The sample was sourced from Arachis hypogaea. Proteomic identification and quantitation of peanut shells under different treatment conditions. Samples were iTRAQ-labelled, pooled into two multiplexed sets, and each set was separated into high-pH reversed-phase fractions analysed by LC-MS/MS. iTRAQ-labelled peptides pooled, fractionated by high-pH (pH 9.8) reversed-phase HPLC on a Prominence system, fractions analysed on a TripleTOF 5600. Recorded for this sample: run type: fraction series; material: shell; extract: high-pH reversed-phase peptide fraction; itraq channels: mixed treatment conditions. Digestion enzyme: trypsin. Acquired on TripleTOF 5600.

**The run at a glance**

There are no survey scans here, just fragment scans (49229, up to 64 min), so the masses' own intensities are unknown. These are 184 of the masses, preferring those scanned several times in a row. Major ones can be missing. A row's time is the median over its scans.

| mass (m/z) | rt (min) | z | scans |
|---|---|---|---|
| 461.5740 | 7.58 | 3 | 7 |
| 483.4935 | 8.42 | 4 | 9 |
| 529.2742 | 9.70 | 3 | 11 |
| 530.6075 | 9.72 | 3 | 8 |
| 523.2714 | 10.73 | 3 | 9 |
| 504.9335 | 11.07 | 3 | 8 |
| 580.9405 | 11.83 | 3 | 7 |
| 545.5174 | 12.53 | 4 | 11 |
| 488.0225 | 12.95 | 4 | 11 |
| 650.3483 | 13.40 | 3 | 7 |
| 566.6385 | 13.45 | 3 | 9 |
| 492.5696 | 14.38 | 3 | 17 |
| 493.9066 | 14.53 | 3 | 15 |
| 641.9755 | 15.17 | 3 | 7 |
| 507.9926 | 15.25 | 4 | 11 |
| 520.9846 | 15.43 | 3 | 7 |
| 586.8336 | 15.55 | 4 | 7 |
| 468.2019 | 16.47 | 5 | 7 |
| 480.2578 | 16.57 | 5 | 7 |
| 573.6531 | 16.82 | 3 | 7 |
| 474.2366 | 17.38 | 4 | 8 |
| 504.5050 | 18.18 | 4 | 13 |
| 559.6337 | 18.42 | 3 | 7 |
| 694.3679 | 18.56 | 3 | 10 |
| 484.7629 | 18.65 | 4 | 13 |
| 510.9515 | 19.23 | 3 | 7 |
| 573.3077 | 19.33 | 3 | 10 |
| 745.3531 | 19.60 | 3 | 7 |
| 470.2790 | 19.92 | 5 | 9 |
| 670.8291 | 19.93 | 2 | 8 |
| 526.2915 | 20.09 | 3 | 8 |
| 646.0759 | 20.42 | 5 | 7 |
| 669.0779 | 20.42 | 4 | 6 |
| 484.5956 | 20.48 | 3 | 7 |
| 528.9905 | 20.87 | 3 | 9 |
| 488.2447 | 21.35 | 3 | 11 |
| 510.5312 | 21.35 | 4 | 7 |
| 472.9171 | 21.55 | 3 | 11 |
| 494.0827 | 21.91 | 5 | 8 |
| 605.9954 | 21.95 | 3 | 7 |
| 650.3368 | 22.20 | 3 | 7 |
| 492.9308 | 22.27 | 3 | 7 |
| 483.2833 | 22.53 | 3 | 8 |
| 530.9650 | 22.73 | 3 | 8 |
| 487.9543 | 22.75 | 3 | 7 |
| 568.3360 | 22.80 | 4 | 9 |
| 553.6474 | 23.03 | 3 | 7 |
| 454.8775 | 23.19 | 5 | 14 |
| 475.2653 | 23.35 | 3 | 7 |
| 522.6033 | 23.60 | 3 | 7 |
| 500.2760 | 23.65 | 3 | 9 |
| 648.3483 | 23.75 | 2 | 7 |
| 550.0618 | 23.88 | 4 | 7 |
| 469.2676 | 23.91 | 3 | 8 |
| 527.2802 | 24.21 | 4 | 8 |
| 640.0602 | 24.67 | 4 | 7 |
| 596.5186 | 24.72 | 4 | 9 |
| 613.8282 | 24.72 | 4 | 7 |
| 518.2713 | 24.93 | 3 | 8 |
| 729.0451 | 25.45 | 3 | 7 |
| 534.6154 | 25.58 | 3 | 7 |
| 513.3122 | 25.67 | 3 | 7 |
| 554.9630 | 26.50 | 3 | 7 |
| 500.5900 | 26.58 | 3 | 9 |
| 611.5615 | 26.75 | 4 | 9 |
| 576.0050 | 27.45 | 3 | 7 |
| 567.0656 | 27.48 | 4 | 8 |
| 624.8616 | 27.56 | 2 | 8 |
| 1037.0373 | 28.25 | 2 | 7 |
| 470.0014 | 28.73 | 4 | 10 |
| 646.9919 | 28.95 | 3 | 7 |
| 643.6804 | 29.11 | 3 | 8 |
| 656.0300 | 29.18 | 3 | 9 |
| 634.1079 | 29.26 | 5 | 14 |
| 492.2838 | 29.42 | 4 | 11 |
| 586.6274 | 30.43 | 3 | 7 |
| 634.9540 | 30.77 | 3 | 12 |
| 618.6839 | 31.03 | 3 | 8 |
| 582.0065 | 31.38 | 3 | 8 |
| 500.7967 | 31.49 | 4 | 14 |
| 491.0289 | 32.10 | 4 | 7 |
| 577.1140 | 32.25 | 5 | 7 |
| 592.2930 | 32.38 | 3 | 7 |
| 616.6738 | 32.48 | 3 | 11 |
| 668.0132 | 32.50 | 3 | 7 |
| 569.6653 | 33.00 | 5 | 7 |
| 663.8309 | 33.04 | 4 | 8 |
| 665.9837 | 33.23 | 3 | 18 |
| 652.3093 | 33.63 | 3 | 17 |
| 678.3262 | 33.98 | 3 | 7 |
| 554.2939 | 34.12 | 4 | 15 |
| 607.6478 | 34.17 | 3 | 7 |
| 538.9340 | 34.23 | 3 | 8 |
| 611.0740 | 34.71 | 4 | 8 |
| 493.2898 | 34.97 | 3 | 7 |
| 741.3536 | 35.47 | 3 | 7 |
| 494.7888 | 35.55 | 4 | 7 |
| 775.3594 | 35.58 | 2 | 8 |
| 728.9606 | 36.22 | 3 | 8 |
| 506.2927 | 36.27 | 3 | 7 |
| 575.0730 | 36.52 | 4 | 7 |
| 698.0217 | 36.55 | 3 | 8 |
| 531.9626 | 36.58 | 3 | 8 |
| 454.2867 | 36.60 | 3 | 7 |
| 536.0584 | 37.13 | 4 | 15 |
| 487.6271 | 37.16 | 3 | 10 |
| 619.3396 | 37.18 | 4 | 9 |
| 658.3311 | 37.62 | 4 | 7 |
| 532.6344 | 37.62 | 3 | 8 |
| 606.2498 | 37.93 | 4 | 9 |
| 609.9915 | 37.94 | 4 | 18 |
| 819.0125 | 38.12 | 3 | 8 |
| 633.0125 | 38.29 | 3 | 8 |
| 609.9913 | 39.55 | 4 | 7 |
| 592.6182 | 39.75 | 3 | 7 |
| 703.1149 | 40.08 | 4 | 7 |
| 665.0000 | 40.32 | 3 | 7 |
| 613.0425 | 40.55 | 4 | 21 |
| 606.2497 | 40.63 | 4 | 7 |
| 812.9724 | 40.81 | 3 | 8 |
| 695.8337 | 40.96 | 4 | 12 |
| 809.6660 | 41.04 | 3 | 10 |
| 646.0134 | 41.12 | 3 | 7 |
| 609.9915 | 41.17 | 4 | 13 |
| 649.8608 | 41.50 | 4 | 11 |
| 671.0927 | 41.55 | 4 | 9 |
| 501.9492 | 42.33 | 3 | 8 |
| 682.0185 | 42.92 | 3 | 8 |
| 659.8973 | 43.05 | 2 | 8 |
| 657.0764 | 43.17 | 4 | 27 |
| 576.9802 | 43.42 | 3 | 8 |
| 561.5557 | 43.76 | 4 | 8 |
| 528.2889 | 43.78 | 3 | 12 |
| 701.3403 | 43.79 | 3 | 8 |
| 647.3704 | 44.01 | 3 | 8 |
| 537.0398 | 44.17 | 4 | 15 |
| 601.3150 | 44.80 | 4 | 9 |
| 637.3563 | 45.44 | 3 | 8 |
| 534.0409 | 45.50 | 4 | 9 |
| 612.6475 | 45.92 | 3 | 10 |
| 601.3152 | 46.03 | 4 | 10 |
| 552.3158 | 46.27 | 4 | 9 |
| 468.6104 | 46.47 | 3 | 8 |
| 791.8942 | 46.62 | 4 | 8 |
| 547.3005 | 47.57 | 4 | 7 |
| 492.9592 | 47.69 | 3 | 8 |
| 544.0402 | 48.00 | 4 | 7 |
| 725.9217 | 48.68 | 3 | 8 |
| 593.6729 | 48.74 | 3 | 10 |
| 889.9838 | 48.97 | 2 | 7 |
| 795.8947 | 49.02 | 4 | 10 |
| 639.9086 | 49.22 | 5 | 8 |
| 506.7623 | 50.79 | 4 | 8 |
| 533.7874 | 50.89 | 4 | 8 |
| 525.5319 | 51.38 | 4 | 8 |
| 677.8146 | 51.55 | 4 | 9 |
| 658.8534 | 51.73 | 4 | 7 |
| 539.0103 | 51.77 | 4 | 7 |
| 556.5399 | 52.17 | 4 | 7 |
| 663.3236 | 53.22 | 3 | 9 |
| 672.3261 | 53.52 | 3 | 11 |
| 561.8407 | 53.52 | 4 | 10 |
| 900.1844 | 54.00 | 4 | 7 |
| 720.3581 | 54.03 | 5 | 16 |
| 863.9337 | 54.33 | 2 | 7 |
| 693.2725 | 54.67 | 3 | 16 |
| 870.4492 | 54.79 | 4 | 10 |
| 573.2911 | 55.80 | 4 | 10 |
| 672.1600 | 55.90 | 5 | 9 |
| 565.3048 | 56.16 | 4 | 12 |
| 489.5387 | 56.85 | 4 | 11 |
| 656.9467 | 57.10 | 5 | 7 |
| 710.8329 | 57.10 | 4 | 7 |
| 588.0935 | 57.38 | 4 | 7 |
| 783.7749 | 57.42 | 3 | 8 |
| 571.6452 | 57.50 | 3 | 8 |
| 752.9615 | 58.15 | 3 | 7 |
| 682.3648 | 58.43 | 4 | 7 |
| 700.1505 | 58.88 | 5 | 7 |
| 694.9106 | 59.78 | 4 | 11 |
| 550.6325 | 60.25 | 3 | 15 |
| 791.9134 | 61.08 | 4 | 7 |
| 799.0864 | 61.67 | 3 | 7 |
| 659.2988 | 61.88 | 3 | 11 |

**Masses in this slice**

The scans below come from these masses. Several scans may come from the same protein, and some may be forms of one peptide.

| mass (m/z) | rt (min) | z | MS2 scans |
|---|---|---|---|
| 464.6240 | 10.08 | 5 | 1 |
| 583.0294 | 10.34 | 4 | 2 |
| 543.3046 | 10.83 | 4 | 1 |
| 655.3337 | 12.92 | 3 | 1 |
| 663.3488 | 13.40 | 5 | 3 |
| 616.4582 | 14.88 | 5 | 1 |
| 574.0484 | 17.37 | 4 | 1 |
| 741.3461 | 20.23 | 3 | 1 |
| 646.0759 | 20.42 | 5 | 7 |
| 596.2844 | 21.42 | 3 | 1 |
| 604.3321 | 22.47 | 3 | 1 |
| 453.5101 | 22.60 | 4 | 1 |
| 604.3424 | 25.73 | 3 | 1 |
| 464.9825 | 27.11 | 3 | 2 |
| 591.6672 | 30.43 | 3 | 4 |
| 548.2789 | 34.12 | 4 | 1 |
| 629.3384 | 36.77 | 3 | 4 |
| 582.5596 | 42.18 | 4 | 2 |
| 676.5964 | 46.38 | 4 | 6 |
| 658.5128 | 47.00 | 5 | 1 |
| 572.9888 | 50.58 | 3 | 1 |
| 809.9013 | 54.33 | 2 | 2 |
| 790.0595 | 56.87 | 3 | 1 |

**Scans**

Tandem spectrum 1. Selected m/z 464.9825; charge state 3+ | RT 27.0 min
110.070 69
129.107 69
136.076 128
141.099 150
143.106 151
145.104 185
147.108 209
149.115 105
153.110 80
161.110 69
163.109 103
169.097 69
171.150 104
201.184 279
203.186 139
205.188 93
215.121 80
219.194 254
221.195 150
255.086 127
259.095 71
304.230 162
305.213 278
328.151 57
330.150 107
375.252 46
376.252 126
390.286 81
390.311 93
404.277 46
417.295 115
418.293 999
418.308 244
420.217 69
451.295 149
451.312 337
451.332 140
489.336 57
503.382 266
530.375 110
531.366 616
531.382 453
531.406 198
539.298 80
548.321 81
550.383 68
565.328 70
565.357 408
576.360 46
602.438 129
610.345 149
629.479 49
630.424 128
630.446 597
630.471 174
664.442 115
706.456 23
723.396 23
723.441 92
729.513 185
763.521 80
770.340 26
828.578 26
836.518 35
Peptide: (+304.21)-LLVVVNK(+304.21) (prob. 99%)
Annotation: 305.213 -> whole tag, 418.293 -> b(1), 451.312 -> y(1), 503.382 -> a(2), 531.382 -> b(2), 548.321 -> y(2)-NH3, 565.357 -> y(2), 602.438 -> a(3), 630.446 -> b(3), 664.442 -> y(3), 729.513 -> b(4), 828.578 -> b(5)

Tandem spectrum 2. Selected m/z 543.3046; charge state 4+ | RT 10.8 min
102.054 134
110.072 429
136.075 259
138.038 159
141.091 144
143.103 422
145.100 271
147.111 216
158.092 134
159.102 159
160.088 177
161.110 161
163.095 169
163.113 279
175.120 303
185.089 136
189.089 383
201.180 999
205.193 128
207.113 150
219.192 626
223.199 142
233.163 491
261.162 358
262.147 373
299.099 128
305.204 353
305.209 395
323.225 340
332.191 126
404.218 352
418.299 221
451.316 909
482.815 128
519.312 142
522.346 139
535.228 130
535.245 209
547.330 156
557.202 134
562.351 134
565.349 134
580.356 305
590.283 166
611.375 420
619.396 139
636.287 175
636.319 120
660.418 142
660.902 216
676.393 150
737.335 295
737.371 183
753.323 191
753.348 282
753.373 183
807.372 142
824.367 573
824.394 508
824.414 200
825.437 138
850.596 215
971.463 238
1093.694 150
Peptide: (+304.21)-IK(+304.21)NEQVLTTGTDSR (prob. 99%)
Annotation: 102.054 -> immonium E, 158.092 -> y(1)-NH3, 175.120 -> y(1), 189.089 -> y(3)^2, 262.147 -> y(2), 305.209 -> whole tag, 418.299 -> b(1), 482.815 -> b(3)^2, 535.245 -> y(5), 547.330 -> b(4)^2, 611.375 -> b(5)^2, 636.287 -> y(6), 660.902 -> b(6)^2, 676.393 -> K(+304.21)NE internal, 737.335 -> y(7), 850.596 -> b(2), 1093.694 -> b(4)

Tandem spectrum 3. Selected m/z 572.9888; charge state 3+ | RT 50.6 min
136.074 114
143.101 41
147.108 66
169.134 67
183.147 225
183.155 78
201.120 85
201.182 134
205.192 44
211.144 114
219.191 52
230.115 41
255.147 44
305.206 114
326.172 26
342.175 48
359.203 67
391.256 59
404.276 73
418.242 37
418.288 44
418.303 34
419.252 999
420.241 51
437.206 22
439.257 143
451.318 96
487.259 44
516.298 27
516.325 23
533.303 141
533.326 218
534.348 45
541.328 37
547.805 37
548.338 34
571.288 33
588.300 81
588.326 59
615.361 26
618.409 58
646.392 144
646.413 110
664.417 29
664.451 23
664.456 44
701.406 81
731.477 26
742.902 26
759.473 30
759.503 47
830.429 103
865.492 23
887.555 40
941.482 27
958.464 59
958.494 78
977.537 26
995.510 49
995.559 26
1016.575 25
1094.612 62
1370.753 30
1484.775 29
Peptide: (+304.21)-IDLLQEITQSPR (prob. 99%)
Annotation: 255.147 -> y(2)-NH3, 342.175 -> y(3)-NH3, 359.203 -> y(3), 418.303 -> b(1), 487.259 -> y(4), 533.326 -> b(2), 571.288 -> y(5)-NH3, 588.300 -> y(5), 618.409 -> a(3), 646.413 -> b(3), 701.406 -> y(6), 759.503 -> b(4), 830.429 -> y(7), 887.555 -> b(5), 941.482 -> y(8)-NH3, 958.494 -> y(8), 1016.575 -> b(6)

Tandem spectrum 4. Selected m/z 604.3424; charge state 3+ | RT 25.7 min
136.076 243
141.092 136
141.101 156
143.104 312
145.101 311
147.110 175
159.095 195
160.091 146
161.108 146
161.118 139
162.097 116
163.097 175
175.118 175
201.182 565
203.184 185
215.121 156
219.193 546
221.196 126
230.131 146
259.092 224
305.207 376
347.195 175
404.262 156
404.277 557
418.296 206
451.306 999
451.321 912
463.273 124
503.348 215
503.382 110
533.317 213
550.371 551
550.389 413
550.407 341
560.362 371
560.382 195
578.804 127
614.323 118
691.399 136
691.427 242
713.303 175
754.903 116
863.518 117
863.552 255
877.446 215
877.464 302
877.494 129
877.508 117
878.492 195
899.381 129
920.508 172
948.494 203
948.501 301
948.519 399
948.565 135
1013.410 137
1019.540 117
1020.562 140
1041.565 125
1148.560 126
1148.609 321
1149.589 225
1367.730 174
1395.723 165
Peptide: (+304.21)-VVGMEGAAEIVK(+304.21) (prob. 99%)
Annotation: 305.207 -> whole tag, 404.277 -> b(1), 451.321 -> y(1), 503.348 -> b(2), 550.389 -> y(2), 560.362 -> b(3), 691.399 -> b(4), 863.552 -> y(5), 877.464 -> b(6), 920.508 -> a(7), 948.519 -> b(7), 1019.540 -> b(8), 1148.609 -> b(9)

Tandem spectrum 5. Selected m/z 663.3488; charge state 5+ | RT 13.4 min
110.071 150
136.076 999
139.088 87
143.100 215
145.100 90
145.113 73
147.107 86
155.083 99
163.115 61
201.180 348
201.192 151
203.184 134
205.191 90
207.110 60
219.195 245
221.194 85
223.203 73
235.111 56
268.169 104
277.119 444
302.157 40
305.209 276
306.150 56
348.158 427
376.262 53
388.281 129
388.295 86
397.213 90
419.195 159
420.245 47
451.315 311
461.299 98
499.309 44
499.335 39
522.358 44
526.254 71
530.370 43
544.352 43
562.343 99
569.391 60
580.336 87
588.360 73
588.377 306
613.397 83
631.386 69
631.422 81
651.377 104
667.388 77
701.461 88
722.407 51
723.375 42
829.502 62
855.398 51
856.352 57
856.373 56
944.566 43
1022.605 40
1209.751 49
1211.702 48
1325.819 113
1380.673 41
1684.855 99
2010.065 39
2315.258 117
Peptide: (+42.01)-AYAAM(+15.99)K(+304.21)PTK(+304.21)PGLEESQDQIHK(+304.21) (prob. 98%)
Annotation: 110.071 -> immonium H, 136.076 -> immonium Y, 155.083 -> PG internal, 207.110 -> YA-CO internal, 235.111 -> YA internal, 268.169 -> PGL internal, 277.119 -> b(2), 305.209 -> whole tag, 348.158 -> b(3), 397.213 -> PGLE internal, 419.195 -> b(4), 451.315 -> y(1), 526.254 -> PGLEE internal, 580.336 -> y(7)^2, 588.377 -> y(2), 651.377 -> AM(+15.99)K(+304.21) internal, 701.461 -> y(3), 722.407 -> AAM(+15.99)K(+304.21) internal, 829.502 -> y(4), 944.566 -> y(5), 1684.855 -> y(12), 2315.258 -> y(15)

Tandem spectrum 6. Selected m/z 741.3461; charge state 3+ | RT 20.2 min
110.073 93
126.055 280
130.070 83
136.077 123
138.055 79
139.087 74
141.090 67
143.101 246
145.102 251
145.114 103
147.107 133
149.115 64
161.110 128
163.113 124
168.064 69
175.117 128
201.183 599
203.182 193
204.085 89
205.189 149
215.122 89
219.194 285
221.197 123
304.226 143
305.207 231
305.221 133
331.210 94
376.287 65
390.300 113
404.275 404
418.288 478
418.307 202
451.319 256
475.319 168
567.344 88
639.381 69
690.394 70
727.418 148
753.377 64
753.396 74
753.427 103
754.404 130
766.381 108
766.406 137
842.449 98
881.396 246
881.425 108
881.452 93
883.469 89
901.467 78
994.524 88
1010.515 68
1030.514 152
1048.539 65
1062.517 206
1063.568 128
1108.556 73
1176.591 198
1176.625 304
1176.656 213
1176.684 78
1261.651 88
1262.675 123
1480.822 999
Peptide: not identified

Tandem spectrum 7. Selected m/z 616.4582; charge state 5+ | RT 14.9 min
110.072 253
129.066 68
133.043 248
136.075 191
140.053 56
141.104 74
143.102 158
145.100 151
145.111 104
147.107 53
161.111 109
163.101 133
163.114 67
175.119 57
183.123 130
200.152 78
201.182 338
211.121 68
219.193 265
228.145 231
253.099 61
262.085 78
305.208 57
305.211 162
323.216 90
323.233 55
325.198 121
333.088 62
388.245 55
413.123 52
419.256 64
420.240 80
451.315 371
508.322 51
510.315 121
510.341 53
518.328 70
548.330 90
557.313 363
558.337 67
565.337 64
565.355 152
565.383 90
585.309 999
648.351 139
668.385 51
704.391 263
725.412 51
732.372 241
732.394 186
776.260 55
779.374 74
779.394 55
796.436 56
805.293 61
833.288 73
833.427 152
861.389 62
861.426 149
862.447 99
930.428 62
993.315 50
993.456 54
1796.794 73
Peptide: RAPPYFEC(+57.02)TC(+57.02)GDTFDHC(+57.02)PAAC(+57.02)NK(+304.21) (prob. 90%)
Annotation: 110.072 -> immonium H, 133.043 -> immonium C(cam), 136.075 -> immonium Y, 163.101 -> b(3)^2, 200.152 -> a(2), 211.121 -> b(2)-NH3, 228.145 -> b(2), 262.085 -> C(+57.02)T internal, 305.211 -> whole tag, 325.198 -> b(3), 333.088 -> C(+57.02)GD internal, 413.123 -> DHC(+57.02) internal, 451.315 -> y(1), 548.330 -> y(2)-NH3, 557.313 -> a(5), 565.355 -> y(2), 585.309 -> b(5), 704.391 -> a(6), 725.412 -> y(3), 732.372 -> b(6), 779.394 -> y(4)-NH3, 796.436 -> y(4), 833.427 -> a(7), 861.389 -> y(12)-H2O^2, 861.426 -> b(7), 1796.794 -> y(13)

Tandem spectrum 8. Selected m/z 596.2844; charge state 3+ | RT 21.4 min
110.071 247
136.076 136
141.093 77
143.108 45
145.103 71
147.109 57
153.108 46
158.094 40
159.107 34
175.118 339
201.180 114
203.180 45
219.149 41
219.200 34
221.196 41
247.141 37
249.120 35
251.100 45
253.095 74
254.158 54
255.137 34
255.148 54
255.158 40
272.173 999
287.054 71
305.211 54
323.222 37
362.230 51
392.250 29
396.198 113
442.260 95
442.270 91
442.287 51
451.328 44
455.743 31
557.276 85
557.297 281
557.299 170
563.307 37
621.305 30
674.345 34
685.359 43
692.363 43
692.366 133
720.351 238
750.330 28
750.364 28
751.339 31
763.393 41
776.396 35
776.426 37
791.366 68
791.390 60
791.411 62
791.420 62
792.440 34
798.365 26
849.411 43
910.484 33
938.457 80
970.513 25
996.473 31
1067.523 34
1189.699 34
Peptide: (+304.21)-HDYAFVEFSDPR (prob. 99%)
Annotation: 110.071 -> immonium H, 136.076 -> immonium Y, 158.094 -> y(1)-NH3, 175.118 -> y(1), 219.149 -> FV-CO internal, 247.141 -> FV internal, 254.158 -> y(2)-H2O, 255.148 -> y(2)-NH3, 272.173 -> y(2), 305.211 -> whole tag, 396.198 -> b(4)^2, 442.270 -> b(1), 557.299 -> b(2), 621.305 -> y(5), 692.366 -> a(3), 720.351 -> b(3), 750.330 -> y(6), 763.393 -> a(4), 791.390 -> b(4), 849.411 -> y(7), 938.457 -> b(5), 996.473 -> y(8), 1067.523 -> y(9)

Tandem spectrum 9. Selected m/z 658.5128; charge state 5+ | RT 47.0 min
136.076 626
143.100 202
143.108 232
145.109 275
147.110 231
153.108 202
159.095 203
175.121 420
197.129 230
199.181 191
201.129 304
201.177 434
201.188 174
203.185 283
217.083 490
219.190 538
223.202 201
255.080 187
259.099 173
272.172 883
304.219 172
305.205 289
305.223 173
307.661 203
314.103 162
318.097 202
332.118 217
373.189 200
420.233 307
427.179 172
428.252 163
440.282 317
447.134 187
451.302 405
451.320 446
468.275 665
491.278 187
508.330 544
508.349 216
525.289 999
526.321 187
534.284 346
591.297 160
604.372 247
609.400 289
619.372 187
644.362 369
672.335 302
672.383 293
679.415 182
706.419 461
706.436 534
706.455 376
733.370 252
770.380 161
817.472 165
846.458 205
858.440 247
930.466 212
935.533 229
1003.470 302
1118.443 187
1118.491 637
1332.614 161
Peptide: (+304.21)-YGFSEDDITVLIDTDDSYTQPTGK(+304.21) (prob. 90%)
Annotation: 136.076 -> immonium Y, 305.205 -> y(3)^2, 318.097 -> DDS internal, 440.282 -> a(1), 447.134 -> SEDD internal, 451.320 -> y(1), 468.275 -> b(1), 508.349 -> y(2), 525.289 -> b(2), 609.400 -> y(3), 644.362 -> a(3), 672.383 -> b(3), 706.436 -> y(4), 817.472 -> y(5)-NH3, 935.533 -> y(6), 1003.470 -> b(6), 1118.491 -> b(7), 1332.614 -> b(9)

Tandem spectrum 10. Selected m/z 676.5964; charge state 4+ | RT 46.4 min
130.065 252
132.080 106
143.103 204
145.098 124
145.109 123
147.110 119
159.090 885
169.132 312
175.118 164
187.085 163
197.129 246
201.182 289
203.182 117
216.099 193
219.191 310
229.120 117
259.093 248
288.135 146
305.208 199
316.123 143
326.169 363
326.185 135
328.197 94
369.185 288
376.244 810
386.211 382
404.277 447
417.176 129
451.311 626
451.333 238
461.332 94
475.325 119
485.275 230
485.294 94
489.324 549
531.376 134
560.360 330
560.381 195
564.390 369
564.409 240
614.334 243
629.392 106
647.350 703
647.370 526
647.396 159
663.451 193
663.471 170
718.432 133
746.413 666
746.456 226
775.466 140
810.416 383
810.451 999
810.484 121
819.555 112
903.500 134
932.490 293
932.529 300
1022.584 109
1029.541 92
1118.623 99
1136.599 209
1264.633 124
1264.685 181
Peptide: (+304.21)-AIASQQSGAFTWEIVPVEVPGGR (prob. 99%)
Annotation: 159.090 -> immonium W, 175.118 -> y(1), 216.099 -> SGA internal, 305.208 -> whole tag, 326.169 -> PVE internal, 369.185 -> y(4)-NH3, 376.244 -> b(1), 386.211 -> y(4), 417.176 -> TWE internal, 461.332 -> a(2), 485.275 -> y(5), 489.324 -> b(2), 560.381 -> b(3), 614.334 -> y(6), 629.392 -> b(4)-H2O, 647.396 -> b(4), 775.466 -> b(5), 810.451 -> y(8), 903.500 -> b(6), 1022.584 -> y(10), 1029.541 -> b(8)-H2O, 1118.623 -> b(9)

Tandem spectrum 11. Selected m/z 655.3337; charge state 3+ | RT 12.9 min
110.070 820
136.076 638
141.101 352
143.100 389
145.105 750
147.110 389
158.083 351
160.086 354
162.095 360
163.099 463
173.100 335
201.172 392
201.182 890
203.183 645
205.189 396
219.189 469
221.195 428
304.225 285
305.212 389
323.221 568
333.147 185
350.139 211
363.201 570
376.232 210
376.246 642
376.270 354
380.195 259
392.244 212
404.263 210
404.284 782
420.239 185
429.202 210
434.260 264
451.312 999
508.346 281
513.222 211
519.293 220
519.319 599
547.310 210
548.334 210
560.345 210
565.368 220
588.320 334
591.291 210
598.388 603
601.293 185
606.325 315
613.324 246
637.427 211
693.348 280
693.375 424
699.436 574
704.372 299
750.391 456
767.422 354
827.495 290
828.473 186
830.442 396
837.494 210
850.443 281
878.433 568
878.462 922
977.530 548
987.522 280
Peptide: (+304.21)-VDSSGQVC(+57.02)GATFK(+304.21) (prob. 99%)
Annotation: 305.212 -> whole tag, 404.284 -> b(1), 451.312 -> y(1), 519.319 -> b(2), 588.320 -> b(3)-H2O, 598.388 -> y(2), 606.325 -> b(3), 693.375 -> b(4), 699.436 -> y(3), 750.391 -> b(5), 827.495 -> y(5), 878.462 -> b(6), 977.530 -> b(7), 987.522 -> y(6)

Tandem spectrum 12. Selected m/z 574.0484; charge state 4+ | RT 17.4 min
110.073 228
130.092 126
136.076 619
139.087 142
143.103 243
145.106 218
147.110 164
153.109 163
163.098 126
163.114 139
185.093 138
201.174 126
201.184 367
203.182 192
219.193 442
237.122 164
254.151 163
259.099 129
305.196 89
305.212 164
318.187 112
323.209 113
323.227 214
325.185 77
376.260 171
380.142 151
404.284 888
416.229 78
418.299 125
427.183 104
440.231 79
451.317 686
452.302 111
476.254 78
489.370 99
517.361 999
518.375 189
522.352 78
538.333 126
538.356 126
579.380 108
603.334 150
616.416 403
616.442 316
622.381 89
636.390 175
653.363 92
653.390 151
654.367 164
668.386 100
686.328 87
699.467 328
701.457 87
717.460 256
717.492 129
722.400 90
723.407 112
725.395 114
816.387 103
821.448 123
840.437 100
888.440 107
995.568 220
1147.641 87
Peptide: not identified

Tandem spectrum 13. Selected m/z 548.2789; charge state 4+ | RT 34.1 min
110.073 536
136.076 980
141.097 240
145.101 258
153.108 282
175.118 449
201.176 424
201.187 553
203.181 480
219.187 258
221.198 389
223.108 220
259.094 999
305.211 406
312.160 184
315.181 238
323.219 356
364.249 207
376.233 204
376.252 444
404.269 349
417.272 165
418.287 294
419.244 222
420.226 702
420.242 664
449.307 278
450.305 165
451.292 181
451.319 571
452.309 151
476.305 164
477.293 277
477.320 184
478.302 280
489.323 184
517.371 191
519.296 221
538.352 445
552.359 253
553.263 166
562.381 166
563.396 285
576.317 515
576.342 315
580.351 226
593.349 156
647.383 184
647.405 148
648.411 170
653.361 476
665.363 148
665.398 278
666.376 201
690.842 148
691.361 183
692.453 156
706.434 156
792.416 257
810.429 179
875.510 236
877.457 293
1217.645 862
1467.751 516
Peptide: (+304.21)-DVGFSYPSRPDVMIFR (prob. 99%)
Annotation: 136.076 -> immonium Y, 175.118 -> y(1), 305.211 -> whole tag, 312.160 -> PDV internal, 420.242 -> b(1), 519.296 -> b(2), 576.342 -> b(3), 665.363 -> y(5), 690.842 -> y(11)^2, 792.416 -> b(5)-H2O, 810.429 -> b(5), 877.457 -> y(7), 1217.645 -> y(10), 1467.751 -> y(12)

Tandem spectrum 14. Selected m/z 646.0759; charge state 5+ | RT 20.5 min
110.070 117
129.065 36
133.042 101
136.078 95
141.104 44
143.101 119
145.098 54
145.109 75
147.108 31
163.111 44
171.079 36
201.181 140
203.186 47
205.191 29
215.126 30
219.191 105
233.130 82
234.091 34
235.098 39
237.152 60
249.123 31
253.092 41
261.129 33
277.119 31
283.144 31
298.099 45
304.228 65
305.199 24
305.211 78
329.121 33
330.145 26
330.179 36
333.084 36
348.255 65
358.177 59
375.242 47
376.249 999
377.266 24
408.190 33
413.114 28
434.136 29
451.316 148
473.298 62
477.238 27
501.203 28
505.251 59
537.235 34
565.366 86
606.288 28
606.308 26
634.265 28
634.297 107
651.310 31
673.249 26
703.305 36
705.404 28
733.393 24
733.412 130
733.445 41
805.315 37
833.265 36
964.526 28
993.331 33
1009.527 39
Against scan 7, the neutral mass is about 148.09 Da heavier. Recurring here: that scan's y(1) and y(2). Moved by the same mass: that scan's b(3) to 473.298 (b(2) here), b(5) to 733.412 (b(4) here), b(7) to 1009.527 (b(6) here).
Peptide: (+304.21)-APPYFEC(+57.02)TC(+57.02)GDTFDHC(+57.02)PAAC(+57.02)NK(+304.21) (prob. 90%)
Annotation: 110.070 -> immonium H, 133.042 -> immonium C(cam), 136.078 -> immonium Y, 249.123 -> TF internal, 253.092 -> DH internal, 277.119 -> FE internal, 298.099 -> HC(+57.02) internal, 305.211 -> whole tag, 329.121 -> C(+57.02)PA internal, 333.084 -> C(+57.02)GD internal, 348.255 -> a(1), 358.177 -> PPY internal, 376.249 -> b(1), 408.190 -> PYF internal, 434.136 -> TC(+57.02)GD internal, 451.316 -> y(1), 473.298 -> b(2), 501.203 -> TFDH internal, 505.251 -> PPYF internal, 537.235 -> PYFE internal, 565.366 -> y(2), 733.412 -> b(4), 964.526 -> y(6), 1009.527 -> b(6)

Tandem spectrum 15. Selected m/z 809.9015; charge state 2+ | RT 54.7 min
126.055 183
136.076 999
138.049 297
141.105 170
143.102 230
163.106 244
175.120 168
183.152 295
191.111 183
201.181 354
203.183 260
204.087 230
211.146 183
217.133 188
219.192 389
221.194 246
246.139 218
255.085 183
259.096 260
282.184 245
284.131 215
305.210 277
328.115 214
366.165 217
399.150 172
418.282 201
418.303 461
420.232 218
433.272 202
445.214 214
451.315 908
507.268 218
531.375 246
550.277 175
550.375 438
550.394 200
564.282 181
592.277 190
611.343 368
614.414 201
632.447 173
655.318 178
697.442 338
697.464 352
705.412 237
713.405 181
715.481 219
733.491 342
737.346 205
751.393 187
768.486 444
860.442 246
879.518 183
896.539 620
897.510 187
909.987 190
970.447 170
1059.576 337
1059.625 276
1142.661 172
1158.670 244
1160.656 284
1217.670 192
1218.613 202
Peptide: unknown

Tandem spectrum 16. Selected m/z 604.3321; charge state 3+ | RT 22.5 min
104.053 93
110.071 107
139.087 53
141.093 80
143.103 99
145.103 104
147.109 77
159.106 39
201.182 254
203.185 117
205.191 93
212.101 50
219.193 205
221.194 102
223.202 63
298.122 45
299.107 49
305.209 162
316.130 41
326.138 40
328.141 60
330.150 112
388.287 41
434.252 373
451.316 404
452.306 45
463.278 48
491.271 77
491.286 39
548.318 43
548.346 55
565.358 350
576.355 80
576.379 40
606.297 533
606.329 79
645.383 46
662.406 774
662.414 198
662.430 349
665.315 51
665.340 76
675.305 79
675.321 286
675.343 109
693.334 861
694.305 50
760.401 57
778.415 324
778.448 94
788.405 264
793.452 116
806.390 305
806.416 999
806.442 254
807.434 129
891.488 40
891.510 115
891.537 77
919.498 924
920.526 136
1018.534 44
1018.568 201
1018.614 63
Peptide: (+304.21)-EGDSLLVMPNK(+304.21) (prob. 99%)
Annotation: 104.053 -> immonium M, 212.101 -> PN internal, 305.209 -> whole tag, 434.252 -> b(1), 451.316 -> y(1), 463.278 -> a(2), 491.271 -> b(2), 565.358 -> y(2), 606.297 -> b(3), 645.383 -> y(3)-NH3, 662.414 -> y(3), 665.340 -> a(4), 675.321 -> b(4)-H2O, 693.334 -> b(4), 778.415 -> a(5), 788.405 -> b(5)-H2O, 793.452 -> y(4), 806.416 -> b(5), 891.510 -> a(6), 919.498 -> b(6), 1018.568 -> b(7)

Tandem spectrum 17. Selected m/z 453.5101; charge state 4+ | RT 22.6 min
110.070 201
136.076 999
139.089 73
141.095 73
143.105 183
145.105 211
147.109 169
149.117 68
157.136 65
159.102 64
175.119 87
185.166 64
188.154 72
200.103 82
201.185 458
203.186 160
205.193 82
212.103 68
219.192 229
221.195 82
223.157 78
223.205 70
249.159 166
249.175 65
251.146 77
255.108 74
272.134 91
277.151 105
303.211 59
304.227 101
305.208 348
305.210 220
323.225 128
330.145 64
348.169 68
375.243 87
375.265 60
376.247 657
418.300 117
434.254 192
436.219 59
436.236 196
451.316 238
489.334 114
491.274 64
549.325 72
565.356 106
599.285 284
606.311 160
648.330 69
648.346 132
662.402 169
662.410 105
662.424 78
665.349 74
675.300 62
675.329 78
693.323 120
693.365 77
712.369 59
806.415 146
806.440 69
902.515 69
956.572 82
Same neutral mass as scan 16, in a different charge state and at about the same time. The peaks in common include that scan's b(1), b(2), b(4), b(5), y(1), y(2) and y(3).
Peptide: (+304.21)-EGDSLLVMPNK(+304.21) (prob. 90%)
Annotation: 305.210 -> whole tag, 434.254 -> b(1), 451.316 -> y(1), 491.274 -> b(2), 565.356 -> y(2), 662.410 -> y(3), 675.329 -> b(4)-H2O, 693.323 -> b(4), 806.415 -> b(5)

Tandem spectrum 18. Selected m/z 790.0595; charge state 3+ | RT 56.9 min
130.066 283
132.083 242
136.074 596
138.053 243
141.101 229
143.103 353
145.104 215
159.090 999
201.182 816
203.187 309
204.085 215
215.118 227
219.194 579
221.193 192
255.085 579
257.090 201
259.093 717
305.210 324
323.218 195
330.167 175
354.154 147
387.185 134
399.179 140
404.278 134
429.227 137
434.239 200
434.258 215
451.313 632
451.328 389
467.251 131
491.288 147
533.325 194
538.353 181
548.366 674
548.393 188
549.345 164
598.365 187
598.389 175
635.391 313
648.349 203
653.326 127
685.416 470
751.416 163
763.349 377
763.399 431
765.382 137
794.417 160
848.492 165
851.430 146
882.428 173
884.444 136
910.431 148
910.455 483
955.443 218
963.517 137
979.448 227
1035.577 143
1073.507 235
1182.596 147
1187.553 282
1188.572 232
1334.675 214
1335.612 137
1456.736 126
Peptide: (+304.21)-EVDDFYNFWYSFK(+304.21) (prob. 99%)
Annotation: 136.074 -> immonium Y, 159.090 -> immonium W, 305.210 -> whole tag, 434.258 -> b(1), 451.313 -> y(1), 533.325 -> b(2), 598.389 -> y(2), 648.349 -> b(3), 685.416 -> y(3), 763.399 -> b(4), 794.417 -> y(9)-H2O^2, 848.492 -> y(4), 910.455 -> b(5), 1073.507 -> b(6), 1187.553 -> b(7), 1188.572 -> b(7) 13C

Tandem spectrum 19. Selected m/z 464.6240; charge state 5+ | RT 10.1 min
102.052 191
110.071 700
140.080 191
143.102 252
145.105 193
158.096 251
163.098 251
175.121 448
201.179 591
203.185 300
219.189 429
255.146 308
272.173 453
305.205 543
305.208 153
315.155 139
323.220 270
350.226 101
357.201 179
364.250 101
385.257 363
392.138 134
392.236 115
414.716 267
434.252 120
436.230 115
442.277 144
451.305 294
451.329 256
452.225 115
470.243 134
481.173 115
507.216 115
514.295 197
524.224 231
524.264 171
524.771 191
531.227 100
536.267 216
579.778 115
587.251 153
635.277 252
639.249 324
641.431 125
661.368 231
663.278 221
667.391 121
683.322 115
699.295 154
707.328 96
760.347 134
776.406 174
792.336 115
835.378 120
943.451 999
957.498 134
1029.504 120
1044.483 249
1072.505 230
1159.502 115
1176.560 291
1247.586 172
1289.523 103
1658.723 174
Peptide: (+304.21)-HRDDDEAEDRDFELPR (prob. 99%)
Annotation: 102.052 -> immonium E, 110.071 -> immonium H, 158.096 -> y(1)-NH3, 175.121 -> y(1), 255.146 -> y(2)-NH3, 272.173 -> y(2), 305.208 -> whole tag, 315.155 -> b(5)^3, 357.201 -> b(3)^2, 385.257 -> y(3), 392.138 -> DFE internal, 414.716 -> b(4)^2, 442.277 -> b(1), 514.295 -> y(4), 524.264 -> y(8)^2, 524.771 -> y(8)^2 13C, 579.778 -> y(9)-H2O^2, 661.368 -> y(5), 683.322 -> b(14)^3, 776.406 -> y(6), 943.451 -> b(5), 1029.504 -> y(8)-H2O, 1072.505 -> b(6), 1176.560 -> y(9), 1247.586 -> y(10), 1658.723 -> b(11)

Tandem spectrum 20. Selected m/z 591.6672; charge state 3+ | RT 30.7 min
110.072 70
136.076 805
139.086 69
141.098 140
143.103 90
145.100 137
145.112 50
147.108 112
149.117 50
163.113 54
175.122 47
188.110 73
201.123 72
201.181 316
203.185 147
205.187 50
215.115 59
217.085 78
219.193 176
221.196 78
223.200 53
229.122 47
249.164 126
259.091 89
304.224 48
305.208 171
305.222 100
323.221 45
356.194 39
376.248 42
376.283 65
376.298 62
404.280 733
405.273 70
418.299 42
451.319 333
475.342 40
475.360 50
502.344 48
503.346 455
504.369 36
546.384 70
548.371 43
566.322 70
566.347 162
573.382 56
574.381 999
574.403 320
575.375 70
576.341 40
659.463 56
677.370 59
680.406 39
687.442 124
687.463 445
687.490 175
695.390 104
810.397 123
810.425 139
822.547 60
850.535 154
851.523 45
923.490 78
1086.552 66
Peptide: (+304.21)-VVAIYIDEDK(+304.21) (prob. 99%)
Annotation: 136.076 -> immonium Y, 201.123 -> ID-CO internal, 229.122 -> ID internal, 305.208 -> whole tag, 376.283 -> a(1), 404.280 -> b(1), 451.319 -> y(1), 475.360 -> a(2), 503.346 -> b(2), 546.384 -> a(3), 566.347 -> y(2), 574.381 -> b(3), 575.375 -> b(3) 13C, 677.370 -> y(3)-H2O, 687.463 -> b(4), 695.390 -> y(3), 810.425 -> y(4), 822.547 -> a(5), 850.535 -> b(5), 923.490 -> y(5), 1086.552 -> y(6)

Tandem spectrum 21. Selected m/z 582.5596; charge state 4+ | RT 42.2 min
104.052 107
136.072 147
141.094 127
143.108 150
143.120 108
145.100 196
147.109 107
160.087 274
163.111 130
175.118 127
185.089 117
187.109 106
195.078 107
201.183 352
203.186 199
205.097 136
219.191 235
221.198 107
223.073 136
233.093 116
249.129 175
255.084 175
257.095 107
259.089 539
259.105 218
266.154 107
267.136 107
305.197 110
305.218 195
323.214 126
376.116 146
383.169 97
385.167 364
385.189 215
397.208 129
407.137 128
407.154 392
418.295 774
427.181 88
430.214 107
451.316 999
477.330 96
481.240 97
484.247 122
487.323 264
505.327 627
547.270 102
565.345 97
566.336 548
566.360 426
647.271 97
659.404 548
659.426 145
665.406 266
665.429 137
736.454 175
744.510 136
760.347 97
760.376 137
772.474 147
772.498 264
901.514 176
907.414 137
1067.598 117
Peptide: (+304.21)-LSPGLETTMEDLAVDK(+304.21) (prob. 99%)
Annotation: 104.052 -> immonium M, 376.116 -> MED internal, 397.208 -> PGLE internal, 418.295 -> b(1), 451.316 -> y(1), 477.330 -> a(2), 487.323 -> b(2)-H2O, 505.327 -> b(2), 566.336 -> y(2), 659.404 -> b(4), 665.406 -> y(3), 736.454 -> y(4), 772.498 -> b(5), 901.514 -> b(6)

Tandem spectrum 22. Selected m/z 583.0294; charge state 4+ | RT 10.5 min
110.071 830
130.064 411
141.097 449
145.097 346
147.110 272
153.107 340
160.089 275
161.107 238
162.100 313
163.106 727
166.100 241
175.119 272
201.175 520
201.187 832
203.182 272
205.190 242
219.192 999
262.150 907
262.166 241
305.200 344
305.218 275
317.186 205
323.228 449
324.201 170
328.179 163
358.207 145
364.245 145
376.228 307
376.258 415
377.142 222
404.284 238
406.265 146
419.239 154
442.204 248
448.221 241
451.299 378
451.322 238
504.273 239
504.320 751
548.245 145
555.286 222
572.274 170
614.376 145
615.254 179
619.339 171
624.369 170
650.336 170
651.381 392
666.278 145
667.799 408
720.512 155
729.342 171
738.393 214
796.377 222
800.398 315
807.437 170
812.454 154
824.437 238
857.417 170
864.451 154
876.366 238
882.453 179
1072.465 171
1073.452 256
Peptide: (+304.21)-AQFSSGLSASGRPSEDADSR (prob. 99%)
Annotation: 175.119 -> y(1), 262.150 -> y(2), 305.218 -> whole tag, 376.258 -> b(1), 448.221 -> y(4), 504.320 -> b(2), 651.381 -> b(3), 667.799 -> y(13)^2, 738.393 -> b(4), 796.377 -> y(16)^2, 807.437 -> b(5)-H2O, 864.451 -> b(6)-H2O, 876.366 -> y(8), 882.453 -> b(6), 1072.465 -> y(10)-NH3

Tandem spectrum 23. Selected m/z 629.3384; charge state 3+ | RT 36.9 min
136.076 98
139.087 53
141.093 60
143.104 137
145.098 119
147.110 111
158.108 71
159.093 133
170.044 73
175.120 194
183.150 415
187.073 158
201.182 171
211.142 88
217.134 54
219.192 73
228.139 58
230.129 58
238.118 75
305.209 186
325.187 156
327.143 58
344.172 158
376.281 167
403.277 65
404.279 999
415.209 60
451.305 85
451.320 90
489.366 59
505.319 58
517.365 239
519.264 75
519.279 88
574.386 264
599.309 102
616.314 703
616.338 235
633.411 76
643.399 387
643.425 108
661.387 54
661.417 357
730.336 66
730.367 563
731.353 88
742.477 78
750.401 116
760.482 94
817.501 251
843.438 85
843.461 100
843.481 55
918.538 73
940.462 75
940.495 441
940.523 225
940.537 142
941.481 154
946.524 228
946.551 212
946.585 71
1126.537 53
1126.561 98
Peptide: (+304.21)-VLGSVGEPINPSAWR (prob. 99%)
Annotation: 159.093 -> immonium W, 175.120 -> y(1), 183.150 -> PI-CO internal, 187.073 -> GE internal, 211.142 -> PI internal, 305.209 -> whole tag, 325.187 -> PIN internal, 344.172 -> y(2)-NH3, 376.281 -> a(1), 404.279 -> b(1), 415.209 -> y(3)-NH3, 489.366 -> a(2), 517.365 -> b(2), 519.264 -> y(4), 574.386 -> b(3), 616.314 -> y(5), 643.399 -> b(4)-H2O, 661.417 -> b(4), 730.367 -> y(6), 742.477 -> b(5)-H2O, 760.482 -> b(5), 817.501 -> b(6), 843.438 -> y(7), 940.495 -> y(8), 946.551 -> b(7), 1126.561 -> y(10)

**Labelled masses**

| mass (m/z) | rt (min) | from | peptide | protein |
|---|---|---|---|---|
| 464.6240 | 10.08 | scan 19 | (+304.21)-HRDDDEAEDRDFELPR | Peptidase C14 caspase domain-containing protein (A0A445AYU9) |
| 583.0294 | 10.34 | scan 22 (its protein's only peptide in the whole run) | (+304.21)-AQFSSGLSASGRPSEDADSR | RRM domain-containing protein (A0A445BZL7) (rests on one peptide) |
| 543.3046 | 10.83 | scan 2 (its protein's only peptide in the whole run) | (+304.21)-IK(+304.21)NEQVLTTGTDSR | Transmembrane protein (A0A445DLS6) (rests on one peptide) |
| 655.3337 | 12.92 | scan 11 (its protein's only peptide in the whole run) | (+304.21)-VDSSGQVC(+57.02)GATFK(+304.21) | Stem-specific protein (A0A444XX06) (rests on one peptide) |
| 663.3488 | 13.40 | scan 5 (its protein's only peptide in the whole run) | (+42.01)-AYAAM(+15.99)K(+304.21)PTK(+304.21)PGLEESQDQIHK(+304.21) | a variant or close relative of Small ribosomal subunit protein uS10 domain-containing protein (A0A445EG00) (rests on one peptide) |
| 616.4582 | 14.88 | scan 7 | RAPPYFEC(+57.02)TC(+57.02)GDTFDHC(+57.02)PAAC(+57.02)NK(+304.21) | Bowman-Birk type proteinase inhibitor B-II (P01067) |
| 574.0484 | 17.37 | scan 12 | no label | - |
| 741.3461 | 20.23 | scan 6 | no label | - |
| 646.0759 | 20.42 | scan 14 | (+304.21)-APPYFEC(+57.02)TC(+57.02)GDTFDHC(+57.02)PAAC(+57.02)NK(+304.21) | Bowman-Birk type proteinase inhibitor B-II (P01067) |
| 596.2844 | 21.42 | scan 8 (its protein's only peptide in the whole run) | (+304.21)-HDYAFVEFSDPR | Serine/arginine-rich splicing factor (A0A444YMZ4) (rests on one peptide) |
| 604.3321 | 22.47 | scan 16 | (+304.21)-EGDSLLVMPNK(+304.21) | Tr-type G domain-containing protein (A0A444Z0T7) |
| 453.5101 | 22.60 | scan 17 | (+304.21)-EGDSLLVMPNK(+304.21) | Tr-type G domain-containing protein (A0A444Z0T7) |
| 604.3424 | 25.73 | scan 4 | (+304.21)-VVGMEGAAEIVK(+304.21) | Insulin-degrading enzyme-like 1, peroxisomal (A0A444YHM6) |
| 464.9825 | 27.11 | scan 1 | (+304.21)-LLVVVNK(+304.21) | Tr-type G domain-containing protein (A0A444Z0T7) |
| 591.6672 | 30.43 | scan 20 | (+304.21)-VVAIYIDEDK(+304.21) | Tr-type G domain-containing protein (A0A444Z0T7) |
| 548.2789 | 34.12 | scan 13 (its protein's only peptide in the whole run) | (+304.21)-DVGFSYPSRPDVMIFR | ABC transporter B family member (A0A445B394) (rests on one peptide) |
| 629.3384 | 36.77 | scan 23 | (+304.21)-VLGSVGEPINPSAWR | acetate--CoA ligase (A0A444YRQ4) |
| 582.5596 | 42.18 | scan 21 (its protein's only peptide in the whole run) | (+304.21)-LSPGLETTMEDLAVDK(+304.21) | galactinol--sucrose galactosyltransferase (A0A445D3G5) (rests on one peptide) |
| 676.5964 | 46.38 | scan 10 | (+304.21)-AIASQQSGAFTWEIVPVEVPGGR | ACAT |
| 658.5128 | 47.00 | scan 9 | (+304.21)-YGFSEDDITVLIDTDDSYTQPTGK(+304.21) | Peptidase C14 caspase domain-containing protein (A0A445AYU9) |
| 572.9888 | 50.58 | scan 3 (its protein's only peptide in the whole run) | (+304.21)-IDLLQEITQSPR | CCR4-NOT transcription complex subunit (A0A445EHC9) (rests on one peptide) |
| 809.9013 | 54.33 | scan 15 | no label | - |
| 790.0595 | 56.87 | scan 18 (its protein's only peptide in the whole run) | (+304.21)-EVDDFYNFWYSFK(+304.21) | DnaJ homolog subfamily C member (A0A444ZC28) (rests on one peptide) |

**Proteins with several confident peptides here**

- Scans 1, 16, 17 and 20: 3 peptides of Tr-type G domain-containing protein (Ahy_B05g075259, A0A444Z0T7). These scans cover residues 220-226, 335-345 and 350-359 of its 503 residues.
- Scans 7 and 14: 2 peptides of Bowman-Birk type proteinase inhibitor B-II (P01067). These scans cover residues 14-36 of its 63 residues.
- Scans 9 and 19: 2 peptides of Peptidase C14 caspase domain-containing protein (Ahy_B01g056446, A0A445AYU9). These scans cover residues 37-60 and 202-217 of its 421 residues.